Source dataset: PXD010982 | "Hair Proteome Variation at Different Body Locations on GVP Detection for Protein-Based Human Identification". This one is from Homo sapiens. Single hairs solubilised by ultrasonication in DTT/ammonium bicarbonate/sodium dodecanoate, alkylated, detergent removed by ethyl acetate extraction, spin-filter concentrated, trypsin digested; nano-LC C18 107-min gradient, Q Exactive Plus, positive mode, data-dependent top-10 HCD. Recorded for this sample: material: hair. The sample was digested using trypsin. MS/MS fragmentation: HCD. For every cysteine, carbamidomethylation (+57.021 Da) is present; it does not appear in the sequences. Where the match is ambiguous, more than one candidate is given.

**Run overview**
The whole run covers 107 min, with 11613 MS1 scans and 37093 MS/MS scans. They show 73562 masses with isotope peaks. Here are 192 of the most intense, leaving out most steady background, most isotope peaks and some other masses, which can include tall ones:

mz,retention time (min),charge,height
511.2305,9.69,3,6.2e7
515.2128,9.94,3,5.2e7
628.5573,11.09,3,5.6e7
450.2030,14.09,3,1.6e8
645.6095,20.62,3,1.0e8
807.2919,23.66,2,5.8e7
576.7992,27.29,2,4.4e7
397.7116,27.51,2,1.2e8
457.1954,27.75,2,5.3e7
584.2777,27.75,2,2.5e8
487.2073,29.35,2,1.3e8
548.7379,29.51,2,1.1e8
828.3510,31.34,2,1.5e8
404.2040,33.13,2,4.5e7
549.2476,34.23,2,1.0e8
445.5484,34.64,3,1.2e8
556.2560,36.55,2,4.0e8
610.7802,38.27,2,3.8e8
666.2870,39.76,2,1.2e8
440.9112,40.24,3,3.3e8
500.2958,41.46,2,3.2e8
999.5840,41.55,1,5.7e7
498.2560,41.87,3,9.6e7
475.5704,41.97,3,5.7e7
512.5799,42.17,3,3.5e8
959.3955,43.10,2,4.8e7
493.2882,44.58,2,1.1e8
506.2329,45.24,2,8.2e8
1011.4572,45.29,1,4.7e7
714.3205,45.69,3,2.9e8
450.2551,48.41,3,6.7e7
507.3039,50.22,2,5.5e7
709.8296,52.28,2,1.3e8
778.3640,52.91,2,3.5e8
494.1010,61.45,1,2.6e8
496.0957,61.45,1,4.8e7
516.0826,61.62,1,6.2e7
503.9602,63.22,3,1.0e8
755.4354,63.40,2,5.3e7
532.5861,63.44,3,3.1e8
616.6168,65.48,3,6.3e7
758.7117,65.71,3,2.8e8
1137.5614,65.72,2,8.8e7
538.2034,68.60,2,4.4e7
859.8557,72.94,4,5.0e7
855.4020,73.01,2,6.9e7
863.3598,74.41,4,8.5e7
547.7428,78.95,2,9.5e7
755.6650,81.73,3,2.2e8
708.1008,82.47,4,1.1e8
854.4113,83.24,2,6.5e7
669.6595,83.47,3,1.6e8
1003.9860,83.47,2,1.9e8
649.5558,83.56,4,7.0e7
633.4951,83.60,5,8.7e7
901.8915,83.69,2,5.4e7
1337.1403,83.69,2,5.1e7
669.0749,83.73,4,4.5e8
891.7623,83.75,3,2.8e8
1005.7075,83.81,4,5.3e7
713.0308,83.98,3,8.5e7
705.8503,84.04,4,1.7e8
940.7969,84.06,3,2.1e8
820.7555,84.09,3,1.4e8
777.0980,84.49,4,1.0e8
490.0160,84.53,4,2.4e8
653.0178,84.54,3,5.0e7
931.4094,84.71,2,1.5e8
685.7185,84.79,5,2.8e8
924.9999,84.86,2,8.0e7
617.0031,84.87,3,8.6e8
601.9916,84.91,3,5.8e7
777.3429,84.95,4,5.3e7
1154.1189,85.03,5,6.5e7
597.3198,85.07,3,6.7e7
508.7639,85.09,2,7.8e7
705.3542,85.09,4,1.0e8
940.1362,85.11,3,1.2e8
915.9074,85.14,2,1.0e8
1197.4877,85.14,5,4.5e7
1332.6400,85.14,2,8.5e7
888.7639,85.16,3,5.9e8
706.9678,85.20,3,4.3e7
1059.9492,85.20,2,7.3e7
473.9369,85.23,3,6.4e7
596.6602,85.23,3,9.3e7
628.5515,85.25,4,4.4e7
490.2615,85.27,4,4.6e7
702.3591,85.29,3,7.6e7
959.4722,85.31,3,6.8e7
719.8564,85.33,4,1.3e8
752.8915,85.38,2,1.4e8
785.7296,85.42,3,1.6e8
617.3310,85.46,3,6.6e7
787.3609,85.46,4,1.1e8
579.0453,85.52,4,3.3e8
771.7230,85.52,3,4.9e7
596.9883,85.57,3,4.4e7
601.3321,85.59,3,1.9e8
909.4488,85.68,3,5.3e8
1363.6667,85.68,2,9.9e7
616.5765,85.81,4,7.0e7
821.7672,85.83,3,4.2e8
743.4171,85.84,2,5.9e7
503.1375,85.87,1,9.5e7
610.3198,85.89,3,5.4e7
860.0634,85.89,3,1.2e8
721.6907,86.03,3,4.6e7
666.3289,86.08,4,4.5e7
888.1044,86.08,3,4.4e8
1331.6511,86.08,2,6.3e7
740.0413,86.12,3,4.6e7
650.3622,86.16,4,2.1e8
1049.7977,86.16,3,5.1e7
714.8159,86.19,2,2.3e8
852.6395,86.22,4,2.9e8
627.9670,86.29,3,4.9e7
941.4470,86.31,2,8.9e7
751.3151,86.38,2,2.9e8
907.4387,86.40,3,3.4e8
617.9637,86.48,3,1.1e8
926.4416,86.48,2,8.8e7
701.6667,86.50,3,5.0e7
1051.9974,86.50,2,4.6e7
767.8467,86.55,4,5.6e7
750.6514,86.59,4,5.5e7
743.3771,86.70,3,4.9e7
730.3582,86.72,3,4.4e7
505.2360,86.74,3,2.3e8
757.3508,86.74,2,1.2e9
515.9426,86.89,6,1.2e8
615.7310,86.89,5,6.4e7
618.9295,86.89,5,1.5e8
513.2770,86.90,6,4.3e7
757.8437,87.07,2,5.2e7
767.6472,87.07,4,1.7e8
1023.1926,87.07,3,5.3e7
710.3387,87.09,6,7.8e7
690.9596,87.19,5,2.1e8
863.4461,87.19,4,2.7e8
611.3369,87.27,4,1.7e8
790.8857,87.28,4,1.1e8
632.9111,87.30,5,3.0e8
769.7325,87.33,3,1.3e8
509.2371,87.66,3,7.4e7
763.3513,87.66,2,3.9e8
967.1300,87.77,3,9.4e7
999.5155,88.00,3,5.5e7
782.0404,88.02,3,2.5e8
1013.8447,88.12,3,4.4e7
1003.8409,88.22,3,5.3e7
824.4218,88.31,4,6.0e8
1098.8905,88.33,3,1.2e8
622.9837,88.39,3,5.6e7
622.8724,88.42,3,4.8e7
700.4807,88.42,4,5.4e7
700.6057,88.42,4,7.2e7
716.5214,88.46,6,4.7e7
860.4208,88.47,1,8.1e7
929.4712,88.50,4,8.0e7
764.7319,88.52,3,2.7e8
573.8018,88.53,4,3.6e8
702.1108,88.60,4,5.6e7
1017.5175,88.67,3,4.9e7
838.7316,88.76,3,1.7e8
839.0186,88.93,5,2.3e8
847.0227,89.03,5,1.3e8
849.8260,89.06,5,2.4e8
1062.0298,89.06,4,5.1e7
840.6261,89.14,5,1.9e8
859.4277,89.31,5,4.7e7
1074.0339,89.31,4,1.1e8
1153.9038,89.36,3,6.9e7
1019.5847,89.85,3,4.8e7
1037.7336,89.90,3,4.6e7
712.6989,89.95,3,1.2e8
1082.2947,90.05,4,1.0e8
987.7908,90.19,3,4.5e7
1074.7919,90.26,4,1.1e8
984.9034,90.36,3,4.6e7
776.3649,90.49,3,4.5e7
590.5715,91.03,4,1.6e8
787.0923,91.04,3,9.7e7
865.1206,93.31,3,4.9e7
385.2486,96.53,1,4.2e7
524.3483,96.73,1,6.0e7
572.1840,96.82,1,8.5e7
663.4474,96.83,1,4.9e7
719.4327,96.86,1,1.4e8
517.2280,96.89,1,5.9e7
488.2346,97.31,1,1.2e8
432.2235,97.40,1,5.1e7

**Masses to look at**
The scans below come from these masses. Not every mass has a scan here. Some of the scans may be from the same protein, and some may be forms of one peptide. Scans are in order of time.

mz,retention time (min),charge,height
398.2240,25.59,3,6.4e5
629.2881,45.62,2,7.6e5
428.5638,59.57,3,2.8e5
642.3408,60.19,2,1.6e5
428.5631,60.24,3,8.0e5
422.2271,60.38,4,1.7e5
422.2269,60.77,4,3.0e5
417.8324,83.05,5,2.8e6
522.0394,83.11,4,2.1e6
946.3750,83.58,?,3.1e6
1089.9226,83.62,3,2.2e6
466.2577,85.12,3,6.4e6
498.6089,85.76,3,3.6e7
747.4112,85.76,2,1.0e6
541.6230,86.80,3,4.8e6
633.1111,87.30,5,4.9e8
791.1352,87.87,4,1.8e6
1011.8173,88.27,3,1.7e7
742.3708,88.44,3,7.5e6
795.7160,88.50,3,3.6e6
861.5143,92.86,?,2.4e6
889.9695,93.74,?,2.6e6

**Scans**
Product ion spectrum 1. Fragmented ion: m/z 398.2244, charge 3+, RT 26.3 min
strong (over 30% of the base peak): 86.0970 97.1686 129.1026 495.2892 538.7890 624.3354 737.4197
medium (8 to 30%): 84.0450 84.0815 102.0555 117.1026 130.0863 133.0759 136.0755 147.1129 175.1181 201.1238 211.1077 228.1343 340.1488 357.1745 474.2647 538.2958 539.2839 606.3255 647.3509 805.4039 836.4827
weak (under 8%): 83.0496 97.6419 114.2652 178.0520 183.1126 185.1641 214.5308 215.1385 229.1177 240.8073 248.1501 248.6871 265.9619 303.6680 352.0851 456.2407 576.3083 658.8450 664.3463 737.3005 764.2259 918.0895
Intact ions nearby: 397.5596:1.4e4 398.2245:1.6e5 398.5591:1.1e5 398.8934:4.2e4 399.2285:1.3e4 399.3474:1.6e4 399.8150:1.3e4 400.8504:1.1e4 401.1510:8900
Proposed sequence: VQEVLEGYKK
Confidence in the match: near certain
Source protein: Keratin, type II cuticular Hb6 (KRT86, O43790) (or a close relative)
Annotated peaks: 84.0450 immonium E-H2O, 84.0815 immonium K-NH3, 86.0970 immonium L/I, 102.0555 immonium E, 129.1026 y1-H2O, 130.0863 y1-NH3, 136.0755 immonium Y, 147.1129 y1, 201.1238 int(EV-CO), 211.1077 b2-NH3, 228.1343 b2, 229.1177 int(EV), 248.1501 y4++, 303.6680 y5-H2O++, 340.1488 b3-NH3, 357.1745 b3, 456.2407 b4, 474.2647 y8-H2O++, 495.2892 y4, 538.2958 y9-H2O++, 538.7890 y9-NH3++, 606.3255 y5-H2O, 624.3354 y5, 737.4197 y6, 836.4827 y7

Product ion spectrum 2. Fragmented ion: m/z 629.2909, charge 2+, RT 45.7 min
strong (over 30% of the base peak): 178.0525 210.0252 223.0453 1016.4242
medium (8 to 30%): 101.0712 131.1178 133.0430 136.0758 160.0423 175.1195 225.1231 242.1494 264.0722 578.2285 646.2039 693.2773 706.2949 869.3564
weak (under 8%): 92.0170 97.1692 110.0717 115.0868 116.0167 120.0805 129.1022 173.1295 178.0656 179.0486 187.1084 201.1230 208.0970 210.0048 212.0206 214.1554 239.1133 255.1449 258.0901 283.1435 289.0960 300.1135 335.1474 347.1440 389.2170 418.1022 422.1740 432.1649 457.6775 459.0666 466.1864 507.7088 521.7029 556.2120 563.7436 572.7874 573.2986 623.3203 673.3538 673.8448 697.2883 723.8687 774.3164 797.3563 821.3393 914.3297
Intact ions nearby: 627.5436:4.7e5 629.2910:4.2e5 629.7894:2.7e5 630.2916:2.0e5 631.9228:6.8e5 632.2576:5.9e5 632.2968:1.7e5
Proposed sequence: LQFYQNREC
Confidence in the match: near certain
Source protein: Keratin, type II cuticular Hb6 (KRT86, O43790) (or a close relative)
Annotated peaks: 101.0712 immonium Q, 120.0805 immonium F, 133.0430 immonium C(cam), 136.0758 immonium Y, 179.0486 y1, 214.1554 a2, 225.1231 b2-NH3, 242.1494 b2, 389.2170 b3, 563.7436 y8-H2O++, 578.2285 y4, 706.2949 y5, 869.3564 y6, 1016.4242 y7

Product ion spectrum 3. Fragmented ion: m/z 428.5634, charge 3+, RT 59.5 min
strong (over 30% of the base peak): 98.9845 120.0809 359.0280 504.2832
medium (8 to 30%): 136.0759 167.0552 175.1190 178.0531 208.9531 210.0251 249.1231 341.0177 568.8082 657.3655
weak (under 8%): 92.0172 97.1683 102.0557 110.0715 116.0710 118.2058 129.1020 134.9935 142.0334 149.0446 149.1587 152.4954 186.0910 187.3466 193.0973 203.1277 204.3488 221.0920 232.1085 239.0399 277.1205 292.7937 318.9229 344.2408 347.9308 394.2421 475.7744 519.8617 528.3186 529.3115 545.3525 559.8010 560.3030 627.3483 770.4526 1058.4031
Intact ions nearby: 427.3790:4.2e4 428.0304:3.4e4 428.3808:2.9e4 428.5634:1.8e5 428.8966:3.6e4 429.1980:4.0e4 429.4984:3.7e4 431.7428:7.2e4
Proposed sequence: FEGYIETLRR
Confidence in the match: near certain
Source protein: Keratin, type II cuticular Hb6 (KRT86, O43790) (or a close relative)
Annotated peaks: 102.0557 immonium E, 120.0809 immonium F, 136.0759 immonium Y, 175.1190 y1, 193.0973 int(GY-CO), 221.0920 int(GY), 249.1231 a2, 277.1205 b2, 394.2421 y6++, 475.7744 y7++, 504.2832 y8++, 528.3186 y4-NH3, 545.3525 y4, 559.8010 y9-H2O++, 560.3030 y9-H2O++ isotope, 568.8082 y9++, 657.3655 y5-NH3, 770.4526 y6-NH3

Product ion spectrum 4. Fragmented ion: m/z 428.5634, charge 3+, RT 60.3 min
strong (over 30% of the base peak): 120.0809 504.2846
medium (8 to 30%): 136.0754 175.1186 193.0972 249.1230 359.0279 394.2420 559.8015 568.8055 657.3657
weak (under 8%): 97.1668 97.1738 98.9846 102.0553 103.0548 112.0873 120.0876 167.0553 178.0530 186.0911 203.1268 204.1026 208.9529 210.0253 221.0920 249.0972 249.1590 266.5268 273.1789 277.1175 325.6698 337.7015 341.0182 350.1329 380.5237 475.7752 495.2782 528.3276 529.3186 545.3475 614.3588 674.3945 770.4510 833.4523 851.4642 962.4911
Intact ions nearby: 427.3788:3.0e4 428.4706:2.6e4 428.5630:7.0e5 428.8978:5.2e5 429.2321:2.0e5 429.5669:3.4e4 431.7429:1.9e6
The same precursor as scan 3. Shared peaks include that scan's b2, y1, y4, y6++, y7++, y8++ and y9++.
Proposed sequence: FEGYIETLRR
Confidence in the match: near certain
Source protein: Keratin, type II cuticular Hb6 (KRT86, O43790) (or a close relative)
Annotated peaks: 102.0553 immonium E, 112.0873 immonium R-NH3, 120.0809 immonium F, 136.0754 immonium Y, 175.1186 y1, 193.0972 int(GY-CO), 221.0920 int(GY), 249.1230 a2, 273.1789 y4++, 277.1175 b2, 337.7015 y5++, 350.1329 int(EGY), 394.2420 y6++, 475.7752 y7++, 495.2782 y8-H2O++, 504.2846 y8++, 528.3276 y4-NH3, 545.3475 y4, 559.8015 y9-H2O++, 568.8055 y9++, 657.3657 y5-NH3, 674.3945 y5, 770.4510 y6-NH3

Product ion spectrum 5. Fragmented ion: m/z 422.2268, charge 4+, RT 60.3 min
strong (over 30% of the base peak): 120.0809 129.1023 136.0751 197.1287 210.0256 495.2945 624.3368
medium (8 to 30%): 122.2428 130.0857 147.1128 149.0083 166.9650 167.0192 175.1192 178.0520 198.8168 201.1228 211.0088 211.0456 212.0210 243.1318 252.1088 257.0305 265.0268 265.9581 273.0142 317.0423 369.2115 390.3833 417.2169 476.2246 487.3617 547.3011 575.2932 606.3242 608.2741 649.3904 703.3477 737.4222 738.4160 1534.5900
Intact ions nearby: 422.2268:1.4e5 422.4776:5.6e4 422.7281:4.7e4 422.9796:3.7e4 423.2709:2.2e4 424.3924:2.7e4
Relative to scan 1, this peptide measures about 493.23 Da heavier. Recurring here: scan 1's y1, y4, y5 and y6.
Proposed sequence: ELNHVQEVLEGYKK
Confidence in the match: very likely
Source protein: Keratin, type II cuticular Hb6 (KRT86, O43790) (or a close relative)
Annotated peaks: 129.1023 y1-H2O, 130.0857 y1-NH3, 136.0751 immonium Y, 147.1128 y1, 243.1318 b2, 369.2115 y6++, 476.2246 b4-H2O, 495.2945 y4, 547.3011 y9++, 575.2932 b5-H2O, 606.3242 y5-H2O, 624.3368 y5, 703.3477 b6-H2O, 737.4222 y6

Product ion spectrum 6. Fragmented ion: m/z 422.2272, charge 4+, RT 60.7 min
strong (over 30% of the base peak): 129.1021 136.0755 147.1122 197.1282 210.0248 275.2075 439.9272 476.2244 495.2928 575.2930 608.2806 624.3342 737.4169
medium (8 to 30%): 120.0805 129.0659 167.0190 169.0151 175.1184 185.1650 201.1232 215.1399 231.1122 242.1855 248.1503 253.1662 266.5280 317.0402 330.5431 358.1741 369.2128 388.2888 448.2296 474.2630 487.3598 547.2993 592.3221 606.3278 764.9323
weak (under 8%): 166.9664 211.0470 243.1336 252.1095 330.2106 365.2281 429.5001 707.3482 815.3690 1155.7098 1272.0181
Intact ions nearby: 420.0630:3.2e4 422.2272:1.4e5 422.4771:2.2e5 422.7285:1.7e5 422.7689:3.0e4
The same precursor as scan 5 and at about the same time. Recurring here: that scan's b2, y1, y4, y5, y6, y6++ and y9++.
Proposed sequence: ELNHVQEVLEGYKK
Confidence in the match: near certain
Source protein: Keratin, type II cuticular Hb6 (KRT86, O43790) (or a close relative)
Annotated peaks: 129.1021 y1-H2O, 136.0755 immonium Y, 147.1122 y1, 215.1399 a2, 243.1336 b2, 248.1503 y4++, 275.2075 y2, 369.2128 y6++, 474.2630 y8-H2O++, 476.2244 b4-H2O, 495.2928 y4, 547.2993 y9++, 575.2930 b5-H2O, 606.3278 y5-H2O, 624.3342 y5, 737.4169 y6

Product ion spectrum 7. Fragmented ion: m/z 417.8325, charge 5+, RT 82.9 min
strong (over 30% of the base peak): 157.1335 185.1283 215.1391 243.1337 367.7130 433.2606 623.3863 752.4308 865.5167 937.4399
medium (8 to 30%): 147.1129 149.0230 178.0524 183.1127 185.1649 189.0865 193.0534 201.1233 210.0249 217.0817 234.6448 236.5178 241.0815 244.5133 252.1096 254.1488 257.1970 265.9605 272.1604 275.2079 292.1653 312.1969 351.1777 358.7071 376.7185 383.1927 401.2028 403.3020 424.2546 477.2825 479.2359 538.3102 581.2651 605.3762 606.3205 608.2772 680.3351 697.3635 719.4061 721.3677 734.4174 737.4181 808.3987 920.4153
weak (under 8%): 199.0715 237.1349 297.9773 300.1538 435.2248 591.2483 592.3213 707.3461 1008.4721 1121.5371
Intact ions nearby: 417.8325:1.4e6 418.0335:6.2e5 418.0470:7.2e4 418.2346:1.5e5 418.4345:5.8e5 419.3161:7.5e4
Proposed sequence: LASELNHVQEVLEGYKKK
Confidence in the match: near certain
Source protein: Keratin, type II cuticular Hb6 (KRT86, O43790) (or a close relative)
Annotated peaks: 147.1129 y1, 157.1335 a2, 185.1283 b2, 189.0865 int(SE-CO), 199.0715 int(SE-H2O), 215.1391 int(EL-CO), 217.0817 int(SE), 237.1349 int(HV), 243.1337 int(EL), 252.1096 int(NH), 254.1488 b3-H2O, 257.1970 y2-H2O, 272.1604 b3, 275.2079 y2, 292.1653 int(YK), 300.1538 int(LEG), 312.1969 y5++, 351.1777 int(NHV), 367.7130 y6-H2O++, 376.7185 y6++, 401.2028 b4, 403.3020 y3, 424.2546 y7-H2O++, 433.2606 y7++, 477.2825 int(GYKK), 479.2359 int(NHVQ), 538.3102 y9-H2O++, 623.3863 y5, 734.4174 y6-H2O, 752.4308 y6, 865.5167 y7

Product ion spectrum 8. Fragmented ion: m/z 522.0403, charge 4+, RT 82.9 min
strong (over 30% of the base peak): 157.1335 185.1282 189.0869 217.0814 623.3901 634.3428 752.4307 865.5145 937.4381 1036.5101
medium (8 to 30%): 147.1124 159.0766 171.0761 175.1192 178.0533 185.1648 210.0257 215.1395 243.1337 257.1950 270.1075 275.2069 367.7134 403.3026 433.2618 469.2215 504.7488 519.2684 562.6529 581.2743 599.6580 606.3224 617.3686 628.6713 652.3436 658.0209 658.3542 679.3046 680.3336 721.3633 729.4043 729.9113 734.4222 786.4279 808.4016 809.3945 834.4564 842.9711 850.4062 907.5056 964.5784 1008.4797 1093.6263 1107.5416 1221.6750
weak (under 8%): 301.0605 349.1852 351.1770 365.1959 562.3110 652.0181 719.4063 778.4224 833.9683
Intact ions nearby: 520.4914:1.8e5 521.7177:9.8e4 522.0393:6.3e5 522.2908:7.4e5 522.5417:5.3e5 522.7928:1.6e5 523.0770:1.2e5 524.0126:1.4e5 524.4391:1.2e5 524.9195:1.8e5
The same neutral mass as scan 7, in a different charge state and at about the same time. Shared peaks include scan 7's b2, y1, y2, y3, y5, y6, y7 and y7++.
Proposed sequence: LASELNHVQEVLEGYKKK
Confidence in the match: near certain
Source protein: Keratin, type II cuticular Hb6 (KRT86, O43790) (or a close relative)
Annotated peaks: 147.1124 y1, 157.1335 a2, 159.0766 int(AS), 185.1282 b2, 189.0869 int(SE-CO), 215.1395 int(EL-CO), 217.0814 int(SE), 243.1337 int(EL), 257.1950 y2-H2O, 275.2069 y2, 349.1852 int(GYK), 351.1770 int(NHV), 365.1959 int(LNH), 367.7134 y6-H2O++, 403.3026 y3, 433.2618 y7++, 562.3110 y14+++, 623.3901 y5, 634.3428 y16+++, 658.0209 y17+++, 658.3542 b12-H2O++, 729.4043 y12++, 729.9113 y12++ isotope, 734.4222 y6-H2O, 752.4307 y6, 786.4279 y13++, 833.9683 y14-H2O++, 834.4564 y14-NH3++, 842.9711 y14++, 865.5145 y7, 907.5056 y15++, 964.5784 y8, 1093.6263 y9, 1221.6750 y10

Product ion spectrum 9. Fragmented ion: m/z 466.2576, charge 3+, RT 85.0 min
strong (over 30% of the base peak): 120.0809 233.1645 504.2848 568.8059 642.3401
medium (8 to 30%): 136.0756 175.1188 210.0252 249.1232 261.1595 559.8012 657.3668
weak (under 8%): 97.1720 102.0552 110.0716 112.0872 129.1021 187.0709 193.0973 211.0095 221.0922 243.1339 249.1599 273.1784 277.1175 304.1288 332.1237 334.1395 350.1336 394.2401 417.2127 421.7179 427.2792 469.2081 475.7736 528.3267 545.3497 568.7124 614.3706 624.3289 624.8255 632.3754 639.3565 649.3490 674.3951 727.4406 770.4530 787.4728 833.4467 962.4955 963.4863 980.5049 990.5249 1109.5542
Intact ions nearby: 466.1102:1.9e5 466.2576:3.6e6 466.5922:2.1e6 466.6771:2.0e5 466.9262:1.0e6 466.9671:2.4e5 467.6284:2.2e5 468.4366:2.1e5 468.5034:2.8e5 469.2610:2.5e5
Against scan 3, the neutral mass is about 113.08 Da heavier. Recurring here: scan 3's y1, y4, y6++, y7++, y8++ and y9++.
Proposed sequence: LFEGYIETLRR
Confidence in the match: near certain
Source protein: Keratin, type II cuticular Hb6 (KRT86, O43790) (or a close relative)
Annotated peaks: 102.0552 immonium E, 112.0872 immonium R-NH3, 120.0809 immonium F, 136.0756 immonium Y, 175.1188 y1, 187.0709 int(EG), 193.0973 int(GY-CO), 221.0922 int(GY), 233.1645 a2, 243.1339 int(IE), 249.1232 int(FE-CO), 261.1595 b2, 273.1784 y4++, 277.1175 int(FE), 332.1237 int(EGY-H2O), 334.1395 int(FEG), 350.1336 int(EGY), 394.2401 y6++, 427.2792 y3-NH3, 475.7736 y7++, 504.2848 y8++, 528.3267 y4-NH3, 545.3497 y4, 559.8012 y9-H2O++, 568.8059 y9++, 642.3401 y10++, 657.3668 y5-NH3, 674.3951 y5, 770.4530 y6-NH3, 787.4728 y6

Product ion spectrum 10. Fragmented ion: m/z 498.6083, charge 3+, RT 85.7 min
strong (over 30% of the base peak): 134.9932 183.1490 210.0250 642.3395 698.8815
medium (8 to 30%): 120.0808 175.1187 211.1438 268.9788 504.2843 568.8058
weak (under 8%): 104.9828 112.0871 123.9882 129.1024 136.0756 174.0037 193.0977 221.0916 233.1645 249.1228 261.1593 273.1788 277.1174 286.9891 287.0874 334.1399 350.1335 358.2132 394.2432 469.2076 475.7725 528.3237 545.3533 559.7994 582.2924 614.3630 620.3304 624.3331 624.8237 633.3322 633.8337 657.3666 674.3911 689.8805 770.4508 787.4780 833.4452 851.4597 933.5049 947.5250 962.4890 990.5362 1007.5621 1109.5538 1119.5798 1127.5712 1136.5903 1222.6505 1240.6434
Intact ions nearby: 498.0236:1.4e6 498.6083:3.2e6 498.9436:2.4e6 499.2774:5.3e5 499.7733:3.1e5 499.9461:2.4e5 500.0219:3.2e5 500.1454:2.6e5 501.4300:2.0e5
Compared with scan 9, the neutral mass is about 97.05 Da heavier. Recurring here: that scan's y4++, y5, y6, y6++, y7++, y8++, y9++ and y10++. Shifted by that mass: that scan's b2 to 358.2132 (b3 here).
Proposed sequence: PLFEGYIETLRR
Confidence in the match: near certain
Source protein: Keratin, type II cuticular Hb6 (KRT86, O43790) (or a close relative)
Annotated peaks: 112.0871 immonium R-NH3, 120.0808 immonium F, 136.0756 immonium Y, 175.1187 y1, 183.1490 a2, 193.0977 int(GY-CO), 211.1438 b2, 221.0916 int(GY), 233.1645 int(LF-CO), 249.1228 int(FE-CO), 261.1593 int(LF), 273.1788 y4++, 277.1174 int(FE), 334.1399 int(FEG), 350.1335 int(EGY), 358.2132 b3, 394.2432 y6++, 475.7725 y7++, 504.2843 y8++, 528.3237 y4-NH3, 545.3533 y4, 559.7994 y9-H2O++, 568.8058 y9++, 633.3322 y10-H2O++, 633.8337 y10-H2O++ isotope, 642.3395 y10++, 657.3666 y5-NH3, 674.3911 y5, 689.8805 y11-H2O++, 698.8815 y11++, 770.4508 y6-NH3, 787.4780 y6, 933.5049 y7-NH3, 990.5362 y8-NH3, 1007.5621 y8, 1119.5798 y9-NH3

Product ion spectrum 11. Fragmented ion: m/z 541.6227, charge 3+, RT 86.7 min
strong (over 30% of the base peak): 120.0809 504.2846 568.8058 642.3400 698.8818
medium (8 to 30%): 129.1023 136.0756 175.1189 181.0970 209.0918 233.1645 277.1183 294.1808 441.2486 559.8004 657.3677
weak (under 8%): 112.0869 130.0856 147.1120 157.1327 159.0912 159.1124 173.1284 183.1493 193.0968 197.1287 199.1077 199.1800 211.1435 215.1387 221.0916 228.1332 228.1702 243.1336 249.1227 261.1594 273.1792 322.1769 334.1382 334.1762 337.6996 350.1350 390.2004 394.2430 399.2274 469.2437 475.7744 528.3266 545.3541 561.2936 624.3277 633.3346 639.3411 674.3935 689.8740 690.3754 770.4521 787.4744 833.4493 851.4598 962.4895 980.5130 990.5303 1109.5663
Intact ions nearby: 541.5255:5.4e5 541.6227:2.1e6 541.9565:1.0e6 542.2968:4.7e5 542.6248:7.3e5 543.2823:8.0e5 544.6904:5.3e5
Relative to scan 10, this peptide measures about 129.04 Da heavier. Recurring here: scan 10's y5, y6, y6++, y7++, y8++, y9++, y10++ and y11++.
Proposed sequence: EPLFEGYIETLRR
Confidence in the match: near certain
Source protein: Keratin, type II cuticular Hb6 (KRT86, O43790) (or a close relative)
Annotated peaks: 112.0869 immonium R-NH3, 120.0809 immonium F, 136.0756 immonium Y, 175.1189 y1, 183.1493 int(PL-CO), 193.0968 int(GY-CO), 197.1287 int(TL-H2O), 199.1077 a2, 209.0918 b2-H2O, 211.1435 int(PL), 215.1387 int(TL), 221.0916 int(GY), 233.1645 int(LF-CO), 243.1336 int(IE), 249.1227 int(FE-CO), 261.1594 int(LF), 273.1792 y4++, 277.1183 int(FE), 322.1769 b3-H2O, 334.1382 int(FEG), 334.1762 int(GYI), 337.6996 y5++, 350.1350 int(EGY), 390.2004 int(LFE), 394.2430 y6++, 469.2437 b4-H2O, 475.7744 y7++, 504.2846 y8++, 528.3266 y4-NH3, 545.3541 y4, 559.8004 y9-H2O++, 568.8058 y9++, 633.3346 y10-H2O++, 642.3400 y10++, 657.3677 y5-NH3, 674.3935 y5, 689.8740 y11-H2O++, 690.3754 y11-NH3++, 698.8818 y11++, 770.4521 y6-NH3, 787.4744 y6, 990.5303 y8-NH3

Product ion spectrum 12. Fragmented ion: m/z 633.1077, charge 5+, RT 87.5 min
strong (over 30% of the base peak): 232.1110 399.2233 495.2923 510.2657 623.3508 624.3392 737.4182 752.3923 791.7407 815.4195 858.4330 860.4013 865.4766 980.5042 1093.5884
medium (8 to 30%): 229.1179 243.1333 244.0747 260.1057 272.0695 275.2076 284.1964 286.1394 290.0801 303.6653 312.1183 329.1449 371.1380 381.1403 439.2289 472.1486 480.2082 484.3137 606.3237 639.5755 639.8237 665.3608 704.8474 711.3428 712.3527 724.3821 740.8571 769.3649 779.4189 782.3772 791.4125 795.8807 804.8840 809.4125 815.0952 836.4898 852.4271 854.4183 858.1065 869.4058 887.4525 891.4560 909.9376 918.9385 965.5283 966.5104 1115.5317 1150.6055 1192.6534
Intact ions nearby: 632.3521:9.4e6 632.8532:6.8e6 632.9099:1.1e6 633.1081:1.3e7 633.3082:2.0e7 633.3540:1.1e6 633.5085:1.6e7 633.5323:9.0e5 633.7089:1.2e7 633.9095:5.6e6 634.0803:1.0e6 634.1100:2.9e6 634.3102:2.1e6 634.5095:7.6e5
Relative to scan 6, this peptide measures about 1475.62 Da heavier. Shared peaks include scan 6's y2, y4, y5 and y6.
Proposed sequence: EAECVEADSGRLASELN(+0.98)HVQEVLEGYKK
Confidence in the match: very likely
Source protein: Keratin, type II cuticular Hb6 (KRT86, O43790) (or a close relative)
Annotated peaks: 275.2076 y2, 303.6653 y5-H2O++, 312.1183 b3-H2O, 399.2233 int(VLEG), 472.1486 b4-H2O, 495.2923 y4, 606.3237 y5-H2O, 624.3392 y5, 665.3608 y11++, 724.3821 y19+++, 737.4182 y6, 779.4189 y13++, 791.7407 y21+++, 815.4195 y22+++, 836.4898 y7, 858.4330 y23+++, 887.4525 y15++, 891.4560 y24+++, 965.5283 y8, 1093.5884 y9, 1192.6534 y10

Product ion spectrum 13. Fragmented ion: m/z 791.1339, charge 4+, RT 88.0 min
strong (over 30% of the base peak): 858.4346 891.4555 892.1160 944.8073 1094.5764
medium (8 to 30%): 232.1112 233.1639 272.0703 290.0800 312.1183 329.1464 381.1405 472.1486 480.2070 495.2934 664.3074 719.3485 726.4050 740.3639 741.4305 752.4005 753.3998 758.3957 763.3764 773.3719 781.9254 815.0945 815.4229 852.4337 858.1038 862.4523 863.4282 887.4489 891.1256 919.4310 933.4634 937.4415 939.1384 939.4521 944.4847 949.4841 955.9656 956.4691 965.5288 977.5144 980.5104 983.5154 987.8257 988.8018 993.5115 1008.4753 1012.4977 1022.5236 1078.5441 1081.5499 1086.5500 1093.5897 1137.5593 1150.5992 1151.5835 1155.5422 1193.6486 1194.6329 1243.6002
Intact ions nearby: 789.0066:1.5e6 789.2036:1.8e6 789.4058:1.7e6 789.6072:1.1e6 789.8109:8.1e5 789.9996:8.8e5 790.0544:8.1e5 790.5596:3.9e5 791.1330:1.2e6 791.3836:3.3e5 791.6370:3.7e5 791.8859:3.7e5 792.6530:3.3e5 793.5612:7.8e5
The same neutral mass as scan 12, in a different charge state and at about the same time. A modification may sit on another residue here, which would move the fragments between the two sites. Shared peaks include scan 12's y4, y8, y15++, y22+++, y23+++ and y24+++.
Proposed sequence: EAECVEADSGRLASELNHVQ(+0.98)EVLEGYKK
Confidence in the match: likely
Next best: EAECVEADSGRLASELN(+0.98)HVQEVLEGYKK - long shot
The peaks do not settle the modification site.
Source protein: Keratin, type II cuticular Hb6 (KRT86, O43790) (or a close relative)
Annotated peaks (top candidate): 312.1183 b3-H2O, 472.1486 b4-H2O, 495.2934 y4, 753.3998 y20+++, 815.4229 y22+++, 858.4346 y23+++, 887.4489 y15++, 891.4555 y24+++, 944.8073 y25+++, 965.5288 y8, 987.8257 y26+++, 1094.5764 y9, 1193.6486 y10

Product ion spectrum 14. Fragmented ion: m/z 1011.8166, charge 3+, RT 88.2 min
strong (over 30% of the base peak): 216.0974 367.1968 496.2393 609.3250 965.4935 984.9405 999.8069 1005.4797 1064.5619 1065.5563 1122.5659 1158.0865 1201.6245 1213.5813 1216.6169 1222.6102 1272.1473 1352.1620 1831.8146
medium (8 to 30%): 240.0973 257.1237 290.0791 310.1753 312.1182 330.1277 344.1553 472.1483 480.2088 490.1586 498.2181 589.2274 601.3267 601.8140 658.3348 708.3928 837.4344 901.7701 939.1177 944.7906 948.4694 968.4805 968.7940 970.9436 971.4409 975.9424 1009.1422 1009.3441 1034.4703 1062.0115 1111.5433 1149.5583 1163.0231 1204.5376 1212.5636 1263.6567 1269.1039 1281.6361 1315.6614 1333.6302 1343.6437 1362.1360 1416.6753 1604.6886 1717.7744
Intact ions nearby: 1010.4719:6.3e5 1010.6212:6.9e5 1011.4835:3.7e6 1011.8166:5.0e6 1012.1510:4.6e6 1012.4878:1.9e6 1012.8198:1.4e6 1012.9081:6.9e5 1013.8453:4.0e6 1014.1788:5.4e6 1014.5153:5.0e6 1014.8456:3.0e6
Proposed sequence: EAECVEADSGRLASELNHVQEVLEGYK selected as M+1
Confidence in the match: near certain
Source protein: Keratin, type II cuticular Hb6 (KRT86, O43790) (or a close relative)
Annotated peaks: 290.0791 int(EC), 310.1753 y2, 312.1182 b3-H2O, 330.1277 b3, 367.1968 y3, 472.1483 b4-H2O, 490.1586 b4, 496.2393 y4, 589.2274 b5, 609.3250 y5, 658.3348 y11++, 708.3928 y6, 837.4344 y7, 901.7701 y24+++, 944.7906 y25+++, 948.4694 y8-NH3, 965.4935 y8, 975.9424 b18-H2O++, 984.9405 b18++, 1005.4797 precursor-H2O+++, 1034.4703 b19++, 1064.5619 y9, 1065.5563 y9 isotope, 1122.5659 y20++, 1149.5583 y21-NH3++, 1158.0865 y21++, 1163.0231 b21++, 1201.6245 y10, 1212.5636 b22++, 1222.6102 y22++, 1269.1039 b23++, 1272.1473 y23++, 1315.6614 y11, 1333.6302 b24++, 1343.6437 y24-NH3++, 1352.1620 y24++, 1362.1360 b25++, 1416.6753 y25++, 1604.6886 b15, 1717.7744 b16, 1831.8146 b17

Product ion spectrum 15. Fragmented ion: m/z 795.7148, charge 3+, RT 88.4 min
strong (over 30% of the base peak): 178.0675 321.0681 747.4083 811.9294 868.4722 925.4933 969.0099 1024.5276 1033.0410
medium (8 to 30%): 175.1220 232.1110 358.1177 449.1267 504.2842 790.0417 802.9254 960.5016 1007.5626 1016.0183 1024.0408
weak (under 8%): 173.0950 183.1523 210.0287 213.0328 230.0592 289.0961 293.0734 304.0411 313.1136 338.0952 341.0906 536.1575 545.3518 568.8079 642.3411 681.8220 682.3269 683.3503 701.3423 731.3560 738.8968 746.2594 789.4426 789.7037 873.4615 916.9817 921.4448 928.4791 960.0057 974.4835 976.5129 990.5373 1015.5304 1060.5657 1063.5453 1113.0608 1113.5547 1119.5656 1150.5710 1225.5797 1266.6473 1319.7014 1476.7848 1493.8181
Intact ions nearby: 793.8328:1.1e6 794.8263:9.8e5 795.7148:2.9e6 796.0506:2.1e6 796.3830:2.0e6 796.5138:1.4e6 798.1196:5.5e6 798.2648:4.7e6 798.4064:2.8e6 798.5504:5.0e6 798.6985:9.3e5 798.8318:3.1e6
Relative to scan 11, the neutral mass is about 762.28 Da heavier. Shared peaks include scan 11's y4, y8++, y9++ and y10++.
Proposed sequence: CCQSNLEPLFEGYIETLRR
Confidence in the match: near certain
Source protein: Keratin, type II cuticular Hb6 (KRT86, O43790) (or a close relative)
Annotated peaks: 289.0961 int(CQ), 293.0734 a2, 321.0681 b2, 449.1267 b3, 504.2842 y8++, 536.1575 b4, 545.3518 y4, 568.8079 y9++, 642.3411 y10++, 738.8968 y12-NH3++, 746.2594 b6-NH3, 747.4083 y12++, 790.0417 precursor-NH3+++, 802.9254 y13-H2O++, 811.9294 y13++, 868.4722 y14++, 916.9817 y15-NH3++, 925.4933 y15++, 960.0057 y16-H2O++, 960.5016 y16-NH3++, 969.0099 y16++, 990.5373 y8-NH3, 1007.5626 y8, 1024.0408 y17-H2O++, 1024.5276 y17-NH3++, 1033.0410 y17++, 1113.0608 y18++, 1113.5547 y18++ isotope, 1266.6473 y10-NH3, 1476.7848 y12-NH3, 1493.8181 y12

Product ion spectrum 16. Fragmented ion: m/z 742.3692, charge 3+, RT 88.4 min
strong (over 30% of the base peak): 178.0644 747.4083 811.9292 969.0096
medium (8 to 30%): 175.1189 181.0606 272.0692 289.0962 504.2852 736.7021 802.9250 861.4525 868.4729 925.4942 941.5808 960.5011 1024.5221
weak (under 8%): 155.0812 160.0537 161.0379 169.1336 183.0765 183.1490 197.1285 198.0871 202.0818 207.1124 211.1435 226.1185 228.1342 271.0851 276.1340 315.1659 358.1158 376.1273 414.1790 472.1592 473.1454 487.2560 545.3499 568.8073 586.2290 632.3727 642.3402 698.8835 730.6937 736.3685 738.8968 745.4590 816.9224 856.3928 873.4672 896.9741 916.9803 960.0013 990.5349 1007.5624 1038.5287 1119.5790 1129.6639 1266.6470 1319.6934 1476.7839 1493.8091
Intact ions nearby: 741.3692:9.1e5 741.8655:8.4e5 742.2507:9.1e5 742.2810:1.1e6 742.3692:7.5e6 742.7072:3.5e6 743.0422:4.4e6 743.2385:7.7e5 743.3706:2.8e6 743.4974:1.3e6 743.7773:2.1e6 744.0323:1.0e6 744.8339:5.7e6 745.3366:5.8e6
Relative to scan 15, this peptide measures about 160.04 Da lighter. Recurring here: that scan's y9++, y10++, y12, y12++, y13++, y14++, y15++ and y16++. Moved by the same mass: that scan's b3 to 289.0962 (b2 here), b4 to 376.1273 (b3 here).
Proposed sequence: CQSNLEPLFEGYIETLRR
Confidence in the match: near certain
Source protein: Keratin, type II cuticular Hb6 (KRT86, O43790) (or a close relative)
Annotated peaks: 175.1189 y1, 183.1490 int(PL-CO), 202.0818 int(SN), 211.1435 int(PL), 228.1342 int(NL), 271.0851 b2-H2O, 272.0692 b2-NH3, 289.0962 b2, 315.1659 int(SNL), 358.1158 b3-H2O, 376.1273 b3, 472.1592 b4-H2O, 473.1454 b4-NH3, 487.2560 int(EPLF), 504.2852 y8++, 545.3499 y4, 568.8073 y9++, 586.2290 b5-NH3, 642.3402 y10++, 698.8835 y11++, 736.3685 precursor-H2O+++, 736.7021 precursor-NH3+++, 738.8968 y12-NH3++, 747.4083 y12++, 802.9250 y13-H2O++, 811.9292 y13++, 868.4729 y14++, 916.9803 y15-NH3++, 925.4942 y15++, 960.0013 y16-H2O++, 960.5011 y16-NH3++, 969.0096 y16++, 990.5349 y8-NH3, 1007.5624 y8, 1024.5221 y17-NH3++, 1119.5790 y9-NH3, 1266.6470 y10-NH3, 1476.7839 y12-NH3, 1493.8091 y12

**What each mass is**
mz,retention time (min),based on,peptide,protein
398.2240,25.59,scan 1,VQEVLEGYKK,KRT86 (or a close relative)
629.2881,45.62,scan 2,LQFYQNREC,KRT86 (or a close relative)
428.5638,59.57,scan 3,FEGYIETLRR,KRT86 (or a close relative)
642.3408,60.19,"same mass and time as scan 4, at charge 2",FEGYIETLRR,KRT86 (or a close relative)
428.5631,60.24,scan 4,FEGYIETLRR,KRT86 (or a close relative)
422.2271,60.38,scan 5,ELNHVQEVLEGYKK,KRT86 (or a close relative)
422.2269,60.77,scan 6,ELNHVQEVLEGYKK,KRT86 (or a close relative)
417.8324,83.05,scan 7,LASELNHVQEVLEGYKKK,KRT86 (or a close relative)
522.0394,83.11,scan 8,LASELNHVQEVLEGYKKK,KRT86 (or a close relative)
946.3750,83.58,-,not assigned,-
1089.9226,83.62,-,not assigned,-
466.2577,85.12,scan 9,LFEGYIETLRR,KRT86 (or a close relative)
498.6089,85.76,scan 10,PLFEGYIETLRR,KRT86 (or a close relative)
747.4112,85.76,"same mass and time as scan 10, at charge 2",PLFEGYIETLRR,KRT86 (or a close relative)
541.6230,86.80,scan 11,EPLFEGYIETLRR,KRT86 (or a close relative)
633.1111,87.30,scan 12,EAECVEADSGRLASELN(+0.98)HVQEVLEGYKK,KRT86 (or a close relative)
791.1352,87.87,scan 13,EAECVEADSGRLASELNHVQ(+0.98)EVLEGYKK (site uncertain),KRT86 (or a close relative)
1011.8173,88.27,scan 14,EAECVEADSGRLASELNHVQEVLEGYK selected as M+1,KRT86 (or a close relative)
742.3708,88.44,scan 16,CQSNLEPLFEGYIETLRR,KRT86 (or a close relative)
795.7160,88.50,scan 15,CCQSNLEPLFEGYIETLRR,KRT86 (or a close relative)
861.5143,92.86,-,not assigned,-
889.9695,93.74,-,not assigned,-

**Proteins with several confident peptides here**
- Scans 1, 2, 3, 4, 5, 6, 7, 8, 9, 10, 11, 12, 13, 14, 15 and 16: 12 peptides of Keratin, type II cuticular Hb6 (KRT86, O43790). These scans cover residues 138-193 of its 486 residues. Each could also come from a close relative.